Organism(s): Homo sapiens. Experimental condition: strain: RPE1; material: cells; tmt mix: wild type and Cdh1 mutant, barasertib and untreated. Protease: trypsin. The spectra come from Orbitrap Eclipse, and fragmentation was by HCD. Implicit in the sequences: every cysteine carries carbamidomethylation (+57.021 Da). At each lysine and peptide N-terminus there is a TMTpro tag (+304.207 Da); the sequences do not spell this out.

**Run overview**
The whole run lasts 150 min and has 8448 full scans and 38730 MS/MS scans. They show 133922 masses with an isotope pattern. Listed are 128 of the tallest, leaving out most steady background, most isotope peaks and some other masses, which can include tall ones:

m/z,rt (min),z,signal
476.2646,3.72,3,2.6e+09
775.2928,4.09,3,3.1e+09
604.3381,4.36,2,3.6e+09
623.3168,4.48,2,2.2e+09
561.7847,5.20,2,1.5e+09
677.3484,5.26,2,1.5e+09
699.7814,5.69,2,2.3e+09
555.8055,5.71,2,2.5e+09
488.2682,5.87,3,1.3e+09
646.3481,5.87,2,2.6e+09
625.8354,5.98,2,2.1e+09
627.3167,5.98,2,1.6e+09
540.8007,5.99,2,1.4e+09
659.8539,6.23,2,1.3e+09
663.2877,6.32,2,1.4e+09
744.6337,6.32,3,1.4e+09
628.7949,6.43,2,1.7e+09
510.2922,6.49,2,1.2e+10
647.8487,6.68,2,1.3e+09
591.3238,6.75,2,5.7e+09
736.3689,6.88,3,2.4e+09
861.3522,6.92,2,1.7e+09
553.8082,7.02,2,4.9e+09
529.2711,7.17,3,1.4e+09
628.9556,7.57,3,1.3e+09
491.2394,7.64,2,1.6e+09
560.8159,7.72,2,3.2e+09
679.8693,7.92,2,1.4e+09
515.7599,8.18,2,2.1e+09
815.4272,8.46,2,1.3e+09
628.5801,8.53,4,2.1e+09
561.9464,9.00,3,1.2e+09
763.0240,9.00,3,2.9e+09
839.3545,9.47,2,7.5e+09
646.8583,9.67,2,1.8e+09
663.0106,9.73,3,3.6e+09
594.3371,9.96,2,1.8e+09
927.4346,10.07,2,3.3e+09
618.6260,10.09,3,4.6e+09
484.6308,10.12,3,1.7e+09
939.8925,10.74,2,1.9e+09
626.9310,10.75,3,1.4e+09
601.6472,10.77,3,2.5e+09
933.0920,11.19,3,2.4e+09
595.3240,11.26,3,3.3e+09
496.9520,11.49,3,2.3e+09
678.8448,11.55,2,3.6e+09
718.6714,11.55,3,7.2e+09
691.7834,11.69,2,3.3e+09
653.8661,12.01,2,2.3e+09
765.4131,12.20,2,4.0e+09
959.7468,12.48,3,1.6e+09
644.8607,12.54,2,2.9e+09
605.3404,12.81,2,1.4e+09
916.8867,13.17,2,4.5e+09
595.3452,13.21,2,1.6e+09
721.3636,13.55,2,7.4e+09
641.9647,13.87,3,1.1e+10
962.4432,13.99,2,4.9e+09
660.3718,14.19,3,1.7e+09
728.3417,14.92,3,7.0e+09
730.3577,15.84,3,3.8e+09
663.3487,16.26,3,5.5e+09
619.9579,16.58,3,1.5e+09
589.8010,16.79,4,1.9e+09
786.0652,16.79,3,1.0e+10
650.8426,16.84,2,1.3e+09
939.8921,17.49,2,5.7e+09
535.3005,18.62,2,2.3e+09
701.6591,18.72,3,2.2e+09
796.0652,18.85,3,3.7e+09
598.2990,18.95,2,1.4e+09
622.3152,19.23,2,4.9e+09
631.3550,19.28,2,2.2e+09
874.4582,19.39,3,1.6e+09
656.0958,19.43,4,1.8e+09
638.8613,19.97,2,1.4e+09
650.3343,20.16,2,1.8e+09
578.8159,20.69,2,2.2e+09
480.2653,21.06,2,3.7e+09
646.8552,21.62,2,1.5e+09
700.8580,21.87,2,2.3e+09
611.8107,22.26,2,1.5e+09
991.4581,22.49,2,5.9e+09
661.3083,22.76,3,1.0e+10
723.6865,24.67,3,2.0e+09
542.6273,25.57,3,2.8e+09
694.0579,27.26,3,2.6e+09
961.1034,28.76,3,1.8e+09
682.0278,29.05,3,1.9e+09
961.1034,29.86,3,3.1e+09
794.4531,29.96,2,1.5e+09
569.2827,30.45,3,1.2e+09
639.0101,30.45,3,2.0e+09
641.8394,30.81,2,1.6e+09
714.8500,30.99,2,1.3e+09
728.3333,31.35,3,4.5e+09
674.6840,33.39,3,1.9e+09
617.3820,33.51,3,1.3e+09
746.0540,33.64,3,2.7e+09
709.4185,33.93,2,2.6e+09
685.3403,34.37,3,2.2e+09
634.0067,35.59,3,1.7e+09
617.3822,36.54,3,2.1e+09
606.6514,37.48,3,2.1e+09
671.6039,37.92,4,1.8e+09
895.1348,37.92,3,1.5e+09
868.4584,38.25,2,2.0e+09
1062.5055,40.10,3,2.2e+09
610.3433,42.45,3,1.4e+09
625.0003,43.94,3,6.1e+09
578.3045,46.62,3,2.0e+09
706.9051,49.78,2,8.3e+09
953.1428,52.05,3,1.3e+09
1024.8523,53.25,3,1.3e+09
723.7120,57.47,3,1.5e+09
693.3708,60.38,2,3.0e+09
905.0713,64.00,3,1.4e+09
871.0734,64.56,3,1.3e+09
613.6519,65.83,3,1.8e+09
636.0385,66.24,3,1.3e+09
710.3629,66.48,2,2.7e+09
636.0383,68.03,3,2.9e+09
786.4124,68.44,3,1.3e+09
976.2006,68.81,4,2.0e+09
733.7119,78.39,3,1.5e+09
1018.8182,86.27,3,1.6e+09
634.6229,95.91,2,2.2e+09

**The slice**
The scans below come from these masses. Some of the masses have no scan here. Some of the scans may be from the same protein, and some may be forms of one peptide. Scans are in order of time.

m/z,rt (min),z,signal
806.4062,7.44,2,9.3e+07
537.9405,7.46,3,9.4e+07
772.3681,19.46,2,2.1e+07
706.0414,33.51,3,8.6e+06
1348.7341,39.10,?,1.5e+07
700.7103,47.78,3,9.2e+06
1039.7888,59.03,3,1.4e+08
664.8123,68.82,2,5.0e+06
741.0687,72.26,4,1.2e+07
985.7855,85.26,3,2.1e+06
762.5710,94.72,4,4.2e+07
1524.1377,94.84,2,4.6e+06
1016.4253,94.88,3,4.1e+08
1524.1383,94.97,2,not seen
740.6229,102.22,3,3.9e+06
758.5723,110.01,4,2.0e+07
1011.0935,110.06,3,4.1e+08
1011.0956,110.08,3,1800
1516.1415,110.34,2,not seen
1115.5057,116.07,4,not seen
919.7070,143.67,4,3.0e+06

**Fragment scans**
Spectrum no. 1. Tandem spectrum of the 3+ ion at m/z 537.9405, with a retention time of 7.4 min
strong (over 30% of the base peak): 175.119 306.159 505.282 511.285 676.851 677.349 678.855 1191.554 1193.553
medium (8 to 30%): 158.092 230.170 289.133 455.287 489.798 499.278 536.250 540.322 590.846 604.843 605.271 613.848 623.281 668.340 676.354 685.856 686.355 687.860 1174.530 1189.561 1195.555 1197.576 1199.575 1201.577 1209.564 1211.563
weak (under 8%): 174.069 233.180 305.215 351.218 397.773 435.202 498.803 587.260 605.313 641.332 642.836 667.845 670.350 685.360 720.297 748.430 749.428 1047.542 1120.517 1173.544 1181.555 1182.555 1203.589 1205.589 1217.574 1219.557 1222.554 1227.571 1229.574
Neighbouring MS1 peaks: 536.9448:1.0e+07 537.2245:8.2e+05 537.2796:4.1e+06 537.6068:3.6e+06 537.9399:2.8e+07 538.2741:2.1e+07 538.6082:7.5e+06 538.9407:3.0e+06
Explained peaks:
175.119	y1 +R
306.159	y2 +M
435.202	y3 +E
536.250	y4 +T
397.773	b2++ +GK
455.287	b3++ +D
158.092	y1-NH3
289.133	y2-NH3
605.271	y5-H3PO4
720.297	y6-H3PO4
489.798	b4-H3PO4++
540.322	b5-H3PO4++
604.843	b6-H3PO4++
505.282	parent-H3PO4+++
305.215	intact tag
Proposed peptide: GKDS[Phospho]TEMR
Certainty: confident

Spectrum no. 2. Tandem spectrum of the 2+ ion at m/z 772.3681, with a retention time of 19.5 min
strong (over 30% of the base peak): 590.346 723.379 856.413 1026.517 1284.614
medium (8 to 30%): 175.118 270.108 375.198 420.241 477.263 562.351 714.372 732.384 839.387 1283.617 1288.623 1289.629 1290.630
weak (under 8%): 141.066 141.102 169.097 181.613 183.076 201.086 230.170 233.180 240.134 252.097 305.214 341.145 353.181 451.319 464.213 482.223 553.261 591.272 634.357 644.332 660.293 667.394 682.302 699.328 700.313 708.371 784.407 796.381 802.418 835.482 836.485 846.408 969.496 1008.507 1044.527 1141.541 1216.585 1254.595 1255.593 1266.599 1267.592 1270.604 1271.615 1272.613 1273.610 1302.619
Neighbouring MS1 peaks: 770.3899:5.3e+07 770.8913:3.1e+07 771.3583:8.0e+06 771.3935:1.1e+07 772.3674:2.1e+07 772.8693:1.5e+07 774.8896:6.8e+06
Explained peaks:
175.118	y1 +R
375.198	y3 +AE
591.272	y5 +SE
420.241	b1 +D
477.263	b2 +G
590.346	b3 +I
660.293	y6-H3PO4
856.413	y8-H3PO4
969.496	y9-H3PO4
1026.517	y10-H3PO4
562.351	a3
723.379	parent-H3PO4++
183.076	EA-H2O internal
201.086	EA internal
305.214	intact tag
Proposed peptide: DGIPVS[Phospho]SEAER
Certainty: probable

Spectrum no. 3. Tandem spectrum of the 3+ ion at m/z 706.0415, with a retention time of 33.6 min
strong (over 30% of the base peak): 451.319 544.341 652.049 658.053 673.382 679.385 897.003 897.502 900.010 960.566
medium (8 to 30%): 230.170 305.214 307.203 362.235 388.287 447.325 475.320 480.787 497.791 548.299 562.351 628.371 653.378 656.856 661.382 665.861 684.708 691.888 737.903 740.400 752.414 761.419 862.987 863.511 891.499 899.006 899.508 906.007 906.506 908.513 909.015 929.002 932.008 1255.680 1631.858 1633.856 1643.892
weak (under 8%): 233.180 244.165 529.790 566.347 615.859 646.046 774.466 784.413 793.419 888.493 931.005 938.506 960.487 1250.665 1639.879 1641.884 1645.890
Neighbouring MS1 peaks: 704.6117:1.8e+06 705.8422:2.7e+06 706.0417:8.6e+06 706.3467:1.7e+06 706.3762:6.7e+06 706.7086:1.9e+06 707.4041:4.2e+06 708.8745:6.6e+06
Explained peaks:
451.319	y1 +K
566.347	y2 +D
653.378	y3 +S
863.511	y5 +PL
960.566	y6 +P
480.787	y6++
615.859	y8++ +NR
737.903	y10++ +PM[Oxidation]
362.235	b1 +G
475.320	b2 +I
544.341	b3-H3PO4
529.790	b7-H3PO4++
784.413	b12-H3PO4++
447.325	a2
673.382	parent-H3PO4+++
684.708	parent-CH4SO+++
305.214	intact tag
Proposed peptide: GIS[Phospho]PM[Oxidation]NRPPLSDK
Certainty: confident

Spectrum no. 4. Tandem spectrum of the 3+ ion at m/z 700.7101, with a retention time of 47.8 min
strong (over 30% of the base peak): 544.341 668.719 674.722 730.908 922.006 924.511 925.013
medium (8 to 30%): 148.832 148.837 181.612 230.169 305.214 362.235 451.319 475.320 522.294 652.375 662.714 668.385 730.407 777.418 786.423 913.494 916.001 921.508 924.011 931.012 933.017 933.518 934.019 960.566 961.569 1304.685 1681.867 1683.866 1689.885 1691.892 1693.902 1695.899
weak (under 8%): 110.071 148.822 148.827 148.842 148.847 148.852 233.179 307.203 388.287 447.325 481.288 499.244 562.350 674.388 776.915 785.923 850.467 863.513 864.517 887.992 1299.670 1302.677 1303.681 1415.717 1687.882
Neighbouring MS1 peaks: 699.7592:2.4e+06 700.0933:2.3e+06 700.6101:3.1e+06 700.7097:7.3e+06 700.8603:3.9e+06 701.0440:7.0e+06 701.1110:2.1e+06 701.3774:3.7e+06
Against scan 3, the neutral mass is about 15.99 Da lighter. The peaks in common include that scan's b1, b2, y1, y5 and y6.
Explained peaks:
451.319	y1 +K
863.513	y5
960.566	y6 +P
362.235	b1 +G
475.320	b2 +I
544.341	b3-H3PO4
447.325	a2
305.214	intact tag
961.569	y6 M+1
Proposed peptide: GIS[Phospho]PMNRPPLSDK
Certainty: probable

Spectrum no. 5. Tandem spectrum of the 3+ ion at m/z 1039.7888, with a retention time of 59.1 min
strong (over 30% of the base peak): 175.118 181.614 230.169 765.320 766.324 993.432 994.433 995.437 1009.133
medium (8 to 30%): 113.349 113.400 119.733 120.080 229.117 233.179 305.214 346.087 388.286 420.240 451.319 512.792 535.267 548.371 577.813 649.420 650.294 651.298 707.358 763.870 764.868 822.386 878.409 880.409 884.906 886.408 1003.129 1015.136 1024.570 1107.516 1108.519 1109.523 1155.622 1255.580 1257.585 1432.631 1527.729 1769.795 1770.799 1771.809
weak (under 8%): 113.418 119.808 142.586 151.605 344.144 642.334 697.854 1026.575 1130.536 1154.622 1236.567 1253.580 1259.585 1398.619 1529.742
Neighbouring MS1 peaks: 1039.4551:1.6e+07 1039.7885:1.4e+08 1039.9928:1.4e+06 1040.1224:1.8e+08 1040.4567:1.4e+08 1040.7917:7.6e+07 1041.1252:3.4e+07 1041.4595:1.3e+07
Explained peaks:
175.118	y1 +R
420.240	b1 +D
535.267	b2 +D
650.294	b3 +D
765.320	b4 +D
878.409	b5 +I
993.432	b6 +D
1253.580	b8 +LF
120.080	imm. F
305.214	intact tag
Proposed peptide: DDDDIDLFGSDDEEES[Phospho]EEAKR
Certainty: likely
Alternative assignments: DDDDIDLFGS[Phospho]DDEEESEEAKR (unlikely)
Positional isomers that this scan does not fully resolve.

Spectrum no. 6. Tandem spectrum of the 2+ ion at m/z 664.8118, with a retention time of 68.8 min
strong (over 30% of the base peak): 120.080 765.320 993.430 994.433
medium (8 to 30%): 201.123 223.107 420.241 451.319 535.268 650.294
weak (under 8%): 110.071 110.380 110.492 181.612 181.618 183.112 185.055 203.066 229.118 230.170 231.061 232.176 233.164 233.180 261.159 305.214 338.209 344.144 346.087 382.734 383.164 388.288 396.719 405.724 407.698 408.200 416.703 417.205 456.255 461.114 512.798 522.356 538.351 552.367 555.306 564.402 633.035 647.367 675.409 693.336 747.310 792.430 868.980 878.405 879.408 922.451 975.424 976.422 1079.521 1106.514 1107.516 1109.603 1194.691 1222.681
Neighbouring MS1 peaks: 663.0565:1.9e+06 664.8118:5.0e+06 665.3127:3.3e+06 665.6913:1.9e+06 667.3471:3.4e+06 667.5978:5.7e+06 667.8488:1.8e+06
Explained peaks:
223.107	y2 +FG
420.241	b1 +D
535.268	b2 +D
650.294	b3 +D
765.320	b4 +D
878.405	b5 +I
993.430	b6 +D
1106.514	b7 +L
747.310	b4-H2O
975.424	b6-H2O
201.123	DI-CO internal
203.066	DD-CO internal
229.118	DI internal
231.061	DD internal
233.164	LF-CO internal
261.159	LF internal
344.144	DDI internal
346.087	DDD internal
120.080	imm. F
305.214	intact tag
Proposed peptide: DDDDIDLFG
Certainty: confident

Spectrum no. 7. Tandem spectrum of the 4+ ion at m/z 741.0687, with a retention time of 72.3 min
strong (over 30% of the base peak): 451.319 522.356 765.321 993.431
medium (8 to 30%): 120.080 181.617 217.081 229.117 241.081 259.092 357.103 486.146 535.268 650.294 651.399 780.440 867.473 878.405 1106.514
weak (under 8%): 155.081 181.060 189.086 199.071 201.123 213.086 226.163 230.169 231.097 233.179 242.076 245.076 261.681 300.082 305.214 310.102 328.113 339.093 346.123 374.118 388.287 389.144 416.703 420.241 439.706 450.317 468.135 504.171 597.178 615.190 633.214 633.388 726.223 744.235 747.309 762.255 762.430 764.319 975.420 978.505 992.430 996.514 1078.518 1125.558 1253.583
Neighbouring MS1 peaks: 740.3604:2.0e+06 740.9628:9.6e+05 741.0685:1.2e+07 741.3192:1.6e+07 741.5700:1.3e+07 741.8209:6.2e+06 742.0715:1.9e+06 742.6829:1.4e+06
Against scan 6, this peptide measures about 1632.64 Da heavier. Recurring here: scan 6's b1, b2, b3, b4, b5, b6 and b7.
Explained peaks:
451.319	y1 +K
226.163	y1++
522.356	y2 +A
261.681	y2++
651.399	y3 +E
780.440	y4 +E
867.473	y5 +S
996.514	y6 +E
1125.558	y7 +E
420.241	b1 +D
535.268	b2 +D
650.294	b3 +D
765.321	b4 +D
878.405	b5 +I
993.431	b6 +D
1106.514	b7 +L
1253.583	b8 +F
633.388	y3-H2O
762.430	y4-H2O
978.505	y6-H2O
747.309	b4-H2O
975.420	b6-H2O
1078.518	a7
189.086	ES-CO internal
199.071	ES-H2O internal
201.123	DI-CO internal
217.081	ES internal
229.117	DI internal
231.097	EE-CO internal
241.081	EE-H2O internal
245.076	DE internal
259.092	EE internal
328.113	EES-H2O internal
346.123	EES internal
374.118	DEE internal
120.080	imm. F
305.214	intact tag
Proposed peptide: DDDDIDLFGS[Phospho]DDEEESEEAK
Certainty: confident

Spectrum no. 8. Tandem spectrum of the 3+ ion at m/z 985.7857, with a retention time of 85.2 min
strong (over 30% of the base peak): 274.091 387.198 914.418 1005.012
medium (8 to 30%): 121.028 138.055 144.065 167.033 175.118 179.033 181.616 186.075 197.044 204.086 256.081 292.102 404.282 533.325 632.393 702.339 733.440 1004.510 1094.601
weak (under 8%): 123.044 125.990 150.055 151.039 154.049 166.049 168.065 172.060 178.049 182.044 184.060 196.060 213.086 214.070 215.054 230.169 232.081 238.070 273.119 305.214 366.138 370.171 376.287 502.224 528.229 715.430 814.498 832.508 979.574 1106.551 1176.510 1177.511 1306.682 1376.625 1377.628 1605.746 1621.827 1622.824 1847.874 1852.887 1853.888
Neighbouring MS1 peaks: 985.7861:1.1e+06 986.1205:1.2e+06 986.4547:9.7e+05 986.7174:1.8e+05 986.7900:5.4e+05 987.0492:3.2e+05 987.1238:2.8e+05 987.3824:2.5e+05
Explained peaks:
175.118	y1 +R
387.198	y3 +PD
502.224	y4 +D
702.339	y6 +SL
914.418	y8 +PD
1176.510	y10 +FD
1376.625	y12 +TV
404.282	b1 +V
533.325	b2 +E
632.393	b3 +V
733.440	b4 +T
832.508	b5 +V
979.574	b6 +F
1094.601	b7 +D
1306.682	b9 +PD
1621.827	b12 +SLD
273.119	y2-NH3
370.171	y3-NH3
715.430	b4-H2O
814.498	b5-H2O
376.287	a1
138.055	oxonium HexNAc fragment
144.065	oxonium HexNAc fragment
168.065	oxonium HexNAc-2H2O
186.075	oxonium HexNAc-H2O
204.086	oxonium HexNAc
274.091	oxonium NeuAc-H2O
292.102	oxonium NeuAc
366.138	oxonium HexHexNAc
1004.510	Y0++
213.086	DP internal
528.229	PDSLD internal
305.214	intact tag
1005.012	Y0++ M+1
1177.511	y10 M+1
1377.628	y12 M+1
1622.824	b12 M+1
Proposed peptide: VEVTVFDPDSLDPDR + O-linked sugar of composition HexNAc1Hex1NeuAc2 (+947.323 Da) (site open)
Certainty: probable

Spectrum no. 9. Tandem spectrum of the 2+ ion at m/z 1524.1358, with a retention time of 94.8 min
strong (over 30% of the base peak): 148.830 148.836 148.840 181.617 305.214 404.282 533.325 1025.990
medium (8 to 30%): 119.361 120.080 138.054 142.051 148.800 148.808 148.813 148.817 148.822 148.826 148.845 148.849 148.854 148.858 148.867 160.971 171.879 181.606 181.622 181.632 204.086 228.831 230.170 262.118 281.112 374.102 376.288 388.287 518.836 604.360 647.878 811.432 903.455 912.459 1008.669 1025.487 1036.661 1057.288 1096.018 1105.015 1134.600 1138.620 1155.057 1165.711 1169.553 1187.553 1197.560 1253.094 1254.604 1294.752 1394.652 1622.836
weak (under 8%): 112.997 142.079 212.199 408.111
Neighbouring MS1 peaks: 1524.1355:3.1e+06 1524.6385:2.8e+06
Explained peaks:
281.112	y2 +FD
404.282	b1 +V
533.325	b2 +E
604.360	b3 +A
1036.661	b4 +K
1165.711	b5 +E
1294.752	b6 +E
376.288	a1
1008.669	a4
120.080	imm. F
305.214	intact tag
Proposed peptide: VEAKEES[Phospho]EES[Phospho]DEDM[Oxidation]GFGLFD
Certainty: probable

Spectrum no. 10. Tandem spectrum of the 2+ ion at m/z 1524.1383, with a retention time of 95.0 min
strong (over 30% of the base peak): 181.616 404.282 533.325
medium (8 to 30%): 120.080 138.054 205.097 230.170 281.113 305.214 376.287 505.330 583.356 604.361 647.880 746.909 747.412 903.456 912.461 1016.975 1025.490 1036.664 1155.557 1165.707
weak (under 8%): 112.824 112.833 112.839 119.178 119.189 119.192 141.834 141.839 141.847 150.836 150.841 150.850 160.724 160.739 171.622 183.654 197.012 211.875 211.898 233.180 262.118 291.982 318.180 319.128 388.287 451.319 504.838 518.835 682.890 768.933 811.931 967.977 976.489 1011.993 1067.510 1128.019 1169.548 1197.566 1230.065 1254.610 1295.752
Same precursor as scan 9 and at about the same time. Recurring here: scan 9's b1, b2, b3, b4, b5 and y2.
Explained peaks:
281.113	y2 +FD
404.282	b1 +V
533.325	b2 +E
604.361	b3 +A
1036.664	b4 +K
1165.707	b5 +E
376.287	a1
505.330	a2
262.118	GFG internal
318.180	FGL internal
120.080	imm. F
305.214	intact tag
Proposed peptide: VEAKEES[Phospho]EES[Phospho]DEDM[Oxidation]GFGLFD
Certainty: probable

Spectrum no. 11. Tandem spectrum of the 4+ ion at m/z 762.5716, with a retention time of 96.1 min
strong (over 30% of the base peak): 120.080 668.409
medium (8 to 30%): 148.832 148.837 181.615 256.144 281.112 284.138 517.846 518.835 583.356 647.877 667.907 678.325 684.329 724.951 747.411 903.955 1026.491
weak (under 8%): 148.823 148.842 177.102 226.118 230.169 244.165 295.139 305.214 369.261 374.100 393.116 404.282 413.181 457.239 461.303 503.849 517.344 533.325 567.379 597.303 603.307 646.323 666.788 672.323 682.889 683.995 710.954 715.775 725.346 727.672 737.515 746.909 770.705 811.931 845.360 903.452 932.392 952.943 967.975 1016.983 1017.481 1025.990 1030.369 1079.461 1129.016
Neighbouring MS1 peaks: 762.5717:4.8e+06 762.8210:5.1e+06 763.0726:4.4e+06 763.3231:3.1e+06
Same neutral mass as scan 9, in a different charge state. The peaks in common include scan 9's b1, b2 and y2.
Explained peaks:
281.112	y2 +FD
404.282	b1 +V
533.325	b2 +E
518.835	b4++ +AK
583.356	b5++ +E
647.877	b6++ +E
746.909	b8-H3PO4++
120.080	imm. F
305.214	intact tag
Proposed peptide: VEAKEES[Phospho]EES[Phospho]DEDM[Oxidation]GFGLFD
Certainty: probable

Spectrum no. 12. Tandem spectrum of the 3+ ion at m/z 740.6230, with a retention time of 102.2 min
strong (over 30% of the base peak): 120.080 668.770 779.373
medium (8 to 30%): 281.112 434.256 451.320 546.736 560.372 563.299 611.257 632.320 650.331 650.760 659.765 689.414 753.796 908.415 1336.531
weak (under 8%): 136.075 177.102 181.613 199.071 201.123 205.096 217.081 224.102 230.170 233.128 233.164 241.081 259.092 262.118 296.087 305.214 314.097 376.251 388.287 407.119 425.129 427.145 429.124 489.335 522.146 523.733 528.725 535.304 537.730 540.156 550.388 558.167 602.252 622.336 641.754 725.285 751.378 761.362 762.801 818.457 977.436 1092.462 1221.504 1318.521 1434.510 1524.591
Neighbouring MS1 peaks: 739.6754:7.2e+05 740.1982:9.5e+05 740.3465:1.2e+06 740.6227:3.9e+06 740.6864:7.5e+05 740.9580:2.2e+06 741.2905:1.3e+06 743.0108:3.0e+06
Explained peaks:
281.112	y2 +FD
434.256	b1 +E
563.299	b2 +E
650.331	b3 +S
779.373	b4 +E
908.415	b5 +E
1434.510	b9
632.320	b3-H2O
761.362	b4-H2O
977.436	b6-H3PO4
1092.462	b7-H3PO4
1221.504	b8-H3PO4
1336.531	b9-H3PO4
1524.591	b11-H3PO4
535.304	a2
622.336	a3
751.378	a4
177.102	GF-CO internal
199.071	ES-H2O internal
205.096	GF internal
217.081	ES internal
241.081	EE-H2O internal
259.092	EE internal
262.118	GFG internal
120.080	imm. F
305.214	intact tag
Proposed peptide: EESEES[Phospho]DEDMGFGLFD
Certainty: confident

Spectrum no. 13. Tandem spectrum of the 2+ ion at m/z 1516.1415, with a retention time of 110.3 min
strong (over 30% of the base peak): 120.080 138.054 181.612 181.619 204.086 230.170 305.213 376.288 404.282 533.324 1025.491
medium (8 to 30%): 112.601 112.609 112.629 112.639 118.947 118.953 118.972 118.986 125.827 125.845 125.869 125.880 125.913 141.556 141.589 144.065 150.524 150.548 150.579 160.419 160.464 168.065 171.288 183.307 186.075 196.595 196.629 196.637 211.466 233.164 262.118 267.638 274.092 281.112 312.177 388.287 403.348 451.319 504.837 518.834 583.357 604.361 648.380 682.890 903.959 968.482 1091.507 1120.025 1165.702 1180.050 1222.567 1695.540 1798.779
Compared with scan 9, this peptide measures about 15.99 Da lighter. Shared peaks include scan 9's b1, b2, b3, b5 and y2.
Explained peaks:
281.112	y2 +FD
404.282	b1 +V
533.324	b2 +E
604.361	b3 +A
1165.702	b5 +KE
376.288	a1
120.080	imm. F
305.213	intact tag
Proposed peptide: VEAKEES[Phospho]EES[Phospho]DEDMGFGLFD
Certainty: probable

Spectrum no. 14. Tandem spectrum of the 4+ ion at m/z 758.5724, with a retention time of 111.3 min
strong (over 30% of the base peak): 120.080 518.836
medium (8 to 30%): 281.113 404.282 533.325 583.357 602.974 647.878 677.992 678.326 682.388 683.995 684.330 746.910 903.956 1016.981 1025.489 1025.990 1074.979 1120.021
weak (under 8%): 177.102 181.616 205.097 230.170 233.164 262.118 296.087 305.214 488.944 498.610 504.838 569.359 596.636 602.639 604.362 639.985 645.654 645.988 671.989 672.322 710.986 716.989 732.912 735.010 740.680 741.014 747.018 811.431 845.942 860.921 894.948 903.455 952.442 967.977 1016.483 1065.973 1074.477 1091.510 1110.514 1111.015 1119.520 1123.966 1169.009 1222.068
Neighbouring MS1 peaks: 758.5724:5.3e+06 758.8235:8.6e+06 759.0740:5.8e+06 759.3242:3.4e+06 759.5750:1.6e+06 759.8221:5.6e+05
The same neutral mass as scan 13, in a different charge state. The peaks in common include that scan's b1, b2, b3 and y2.
Explained peaks:
281.113	y2 +FD
404.282	b1 +V
533.325	b2 +E
604.362	b3 +A
518.836	b4++ +K
583.357	b5++ +E
647.878	b6++ +E
682.388	b7-H3PO4++
746.910	b8-H3PO4++
811.431	b9-H3PO4++
952.442	b11-H3PO4++
1074.477	b13-H3PO4++
177.102	GF-CO internal
205.097	GF internal
262.118	GFG internal
120.080	imm. F
305.214	intact tag
1074.979	b13-H3PO4++ M+1
Proposed peptide: VEAKEES[Phospho]EES[Phospho]DEDMGFGLFD
Certainty: confident

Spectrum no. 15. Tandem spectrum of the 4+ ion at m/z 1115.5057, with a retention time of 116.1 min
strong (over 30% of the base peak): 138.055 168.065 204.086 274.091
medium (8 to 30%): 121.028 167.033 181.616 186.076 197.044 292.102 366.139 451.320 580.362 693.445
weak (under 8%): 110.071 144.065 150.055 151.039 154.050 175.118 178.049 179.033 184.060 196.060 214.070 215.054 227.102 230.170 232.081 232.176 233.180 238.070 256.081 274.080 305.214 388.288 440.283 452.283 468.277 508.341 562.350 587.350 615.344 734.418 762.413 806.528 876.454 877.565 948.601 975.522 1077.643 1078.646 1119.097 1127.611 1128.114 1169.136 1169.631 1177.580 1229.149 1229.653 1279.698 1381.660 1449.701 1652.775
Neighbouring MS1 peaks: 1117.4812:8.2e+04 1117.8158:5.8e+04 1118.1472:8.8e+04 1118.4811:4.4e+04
Explained peaks:
451.320	y1 +K
580.362	y2 +E
693.445	y3 +L
806.528	y4 +L
877.565	y5 +A
948.601	y6 +A
1077.643	y7 +E
1279.698	y9 +SD
468.277	b1 +Y
615.344	b2 +F
762.413	b3 +F
876.454	b4 +N
975.522	b5 +V
1177.580	b7 +SD
562.350	y2-H2O
440.283	a1
587.350	a2
734.418	a3
138.055	oxonium HexNAc fragment
144.065	oxonium HexNAc fragment
168.065	oxonium HexNAc-2H2O
186.076	oxonium HexNAc-H2O
204.086	oxonium HexNAc
274.091	oxonium NeuAc-H2O
292.102	oxonium NeuAc
366.139	oxonium HexHexNAc
1127.611	Y0++
1229.149	Y1++
305.214	intact tag
1078.646	y7 M+1
1128.114	Y0++ M+1
1229.653	Y1++ M+1
Proposed peptide: YFFN[Glycan:HexNAc4Hex5NeuAc2]VSDEAALLEK
Certainty: probable

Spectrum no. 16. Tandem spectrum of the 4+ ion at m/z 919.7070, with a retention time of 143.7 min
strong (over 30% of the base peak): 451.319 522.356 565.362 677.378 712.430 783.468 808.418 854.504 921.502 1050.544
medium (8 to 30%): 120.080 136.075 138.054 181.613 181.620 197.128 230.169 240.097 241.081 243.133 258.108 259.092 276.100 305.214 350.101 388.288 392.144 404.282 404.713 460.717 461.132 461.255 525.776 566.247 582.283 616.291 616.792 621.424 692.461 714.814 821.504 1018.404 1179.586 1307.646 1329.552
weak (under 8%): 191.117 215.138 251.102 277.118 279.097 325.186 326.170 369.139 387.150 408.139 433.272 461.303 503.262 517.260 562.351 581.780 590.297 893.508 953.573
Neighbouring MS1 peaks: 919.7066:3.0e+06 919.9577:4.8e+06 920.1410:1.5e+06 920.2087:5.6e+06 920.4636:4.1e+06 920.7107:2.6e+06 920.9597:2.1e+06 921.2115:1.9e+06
Explained peaks:
451.319	y1 +K
565.362	y2 +N
712.430	y3 +F
783.468	y4 +A
854.504	y5 +A
953.573	y6 +V
404.282	b1 +V
461.303	b2 +G
562.351	b3 +T
677.378	b4 +D
808.418	b5 +M
921.502	b6 +L
1050.544	b7 +E
1179.586	b8 +E
1307.646	b9 +Q
893.508	a6
197.128	IT-H2O internal
215.138	IT internal
240.097	EQ-H2O internal
241.081	EE-H2O internal
243.133	LE internal
251.102	DY-CO internal
258.108	EQ internal
259.092	EE internal
277.118	FE internal
279.097	DY internal
350.101	SM[Oxidation]D internal
369.139	EEQ-H2O internal
387.150	EEQ internal
392.144	FED internal
408.139	EDY internal
120.080	imm. F
136.075	imm. Y
305.214	intact tag
Proposed peptide: VGTDMLEEQITAFEDYVQSM[Oxidation]DVAAFNK
Certainty: confident

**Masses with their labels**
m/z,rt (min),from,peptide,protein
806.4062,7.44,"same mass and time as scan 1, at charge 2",GKDS[Phospho]TEMR,KPNA2
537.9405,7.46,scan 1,GKDS[Phospho]TEMR,KPNA2
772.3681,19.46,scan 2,DGIPVS[Phospho]SEAER,ERGIC3
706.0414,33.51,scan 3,GIS[Phospho]PM[Oxidation]NRPPLSDK,FYTTD1
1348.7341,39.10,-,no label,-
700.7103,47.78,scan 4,GIS[Phospho]PMNRPPLSDK,FYTTD1
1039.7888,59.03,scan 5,DDDDIDLFGSDDEEES[Phospho]EEAKR (site uncertain),EEF1B2
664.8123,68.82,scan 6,DDDDIDLFG,EEF1B2
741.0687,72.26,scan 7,DDDDIDLFGS[Phospho]DDEEESEEAK,EEF1B2
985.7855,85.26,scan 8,"VEVTVFDPDSLDPDR plus O-linked sugar of composition HexNAc1Hex1NeuAc2 (+947.323 Da), site not determined",ERGIC3
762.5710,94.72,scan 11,VEAKEES[Phospho]EES[Phospho]DEDM[Oxidation]GFGLFD,RPLP0 (or a close relative)
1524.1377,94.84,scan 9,VEAKEES[Phospho]EES[Phospho]DEDM[Oxidation]GFGLFD,RPLP0 (or a close relative)
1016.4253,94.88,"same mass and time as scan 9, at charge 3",VEAKEES[Phospho]EES[Phospho]DEDM[Oxidation]GFGLFD,RPLP0 (or a close relative)
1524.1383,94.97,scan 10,VEAKEES[Phospho]EES[Phospho]DEDM[Oxidation]GFGLFD,RPLP0 (or a close relative)
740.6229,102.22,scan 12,EESEES[Phospho]DEDMGFGLFD,RPLP0 (or a close relative)
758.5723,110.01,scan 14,VEAKEES[Phospho]EES[Phospho]DEDMGFGLFD,RPLP0 (or a close relative)
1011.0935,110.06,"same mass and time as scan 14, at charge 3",VEAKEES[Phospho]EES[Phospho]DEDMGFGLFD,RPLP0 (or a close relative)
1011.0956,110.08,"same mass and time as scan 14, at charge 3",VEAKEES[Phospho]EES[Phospho]DEDMGFGLFD,RPLP0 (or a close relative)
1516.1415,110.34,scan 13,VEAKEES[Phospho]EES[Phospho]DEDMGFGLFD,RPLP0 (or a close relative)
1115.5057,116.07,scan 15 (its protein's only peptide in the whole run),YFFN[Glycan:HexNAc4Hex5NeuAc2]VSDEAALLEK,ITGA2 (rests on one peptide)
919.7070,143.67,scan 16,VGTDMLEEQITAFEDYVQSM[Oxidation]DVAAFNK,EEF1B2

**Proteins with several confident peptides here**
- Scans 2 and 8: 2 peptides of Endoplasmic reticulum-Golgi intermediate compartment protein 3 (ERGIC3, Q9Y282). These scans cover residues 111-121 and 127-141 of its 383 residues.
- Scans 5, 6, 7 and 16: 4 peptides of Elongation factor 1-beta (EEF1B2, P24534). These scans cover residues 97-117 and 198-224 of its 225 residues.
- Scans 9, 10, 11, 12, 13 and 14: 2 peptides of Large ribosomal subunit protein uL10 (RPLP0, P05388). These scans cover residues 298-317 of its 317 residues. Each could also come from a close relative.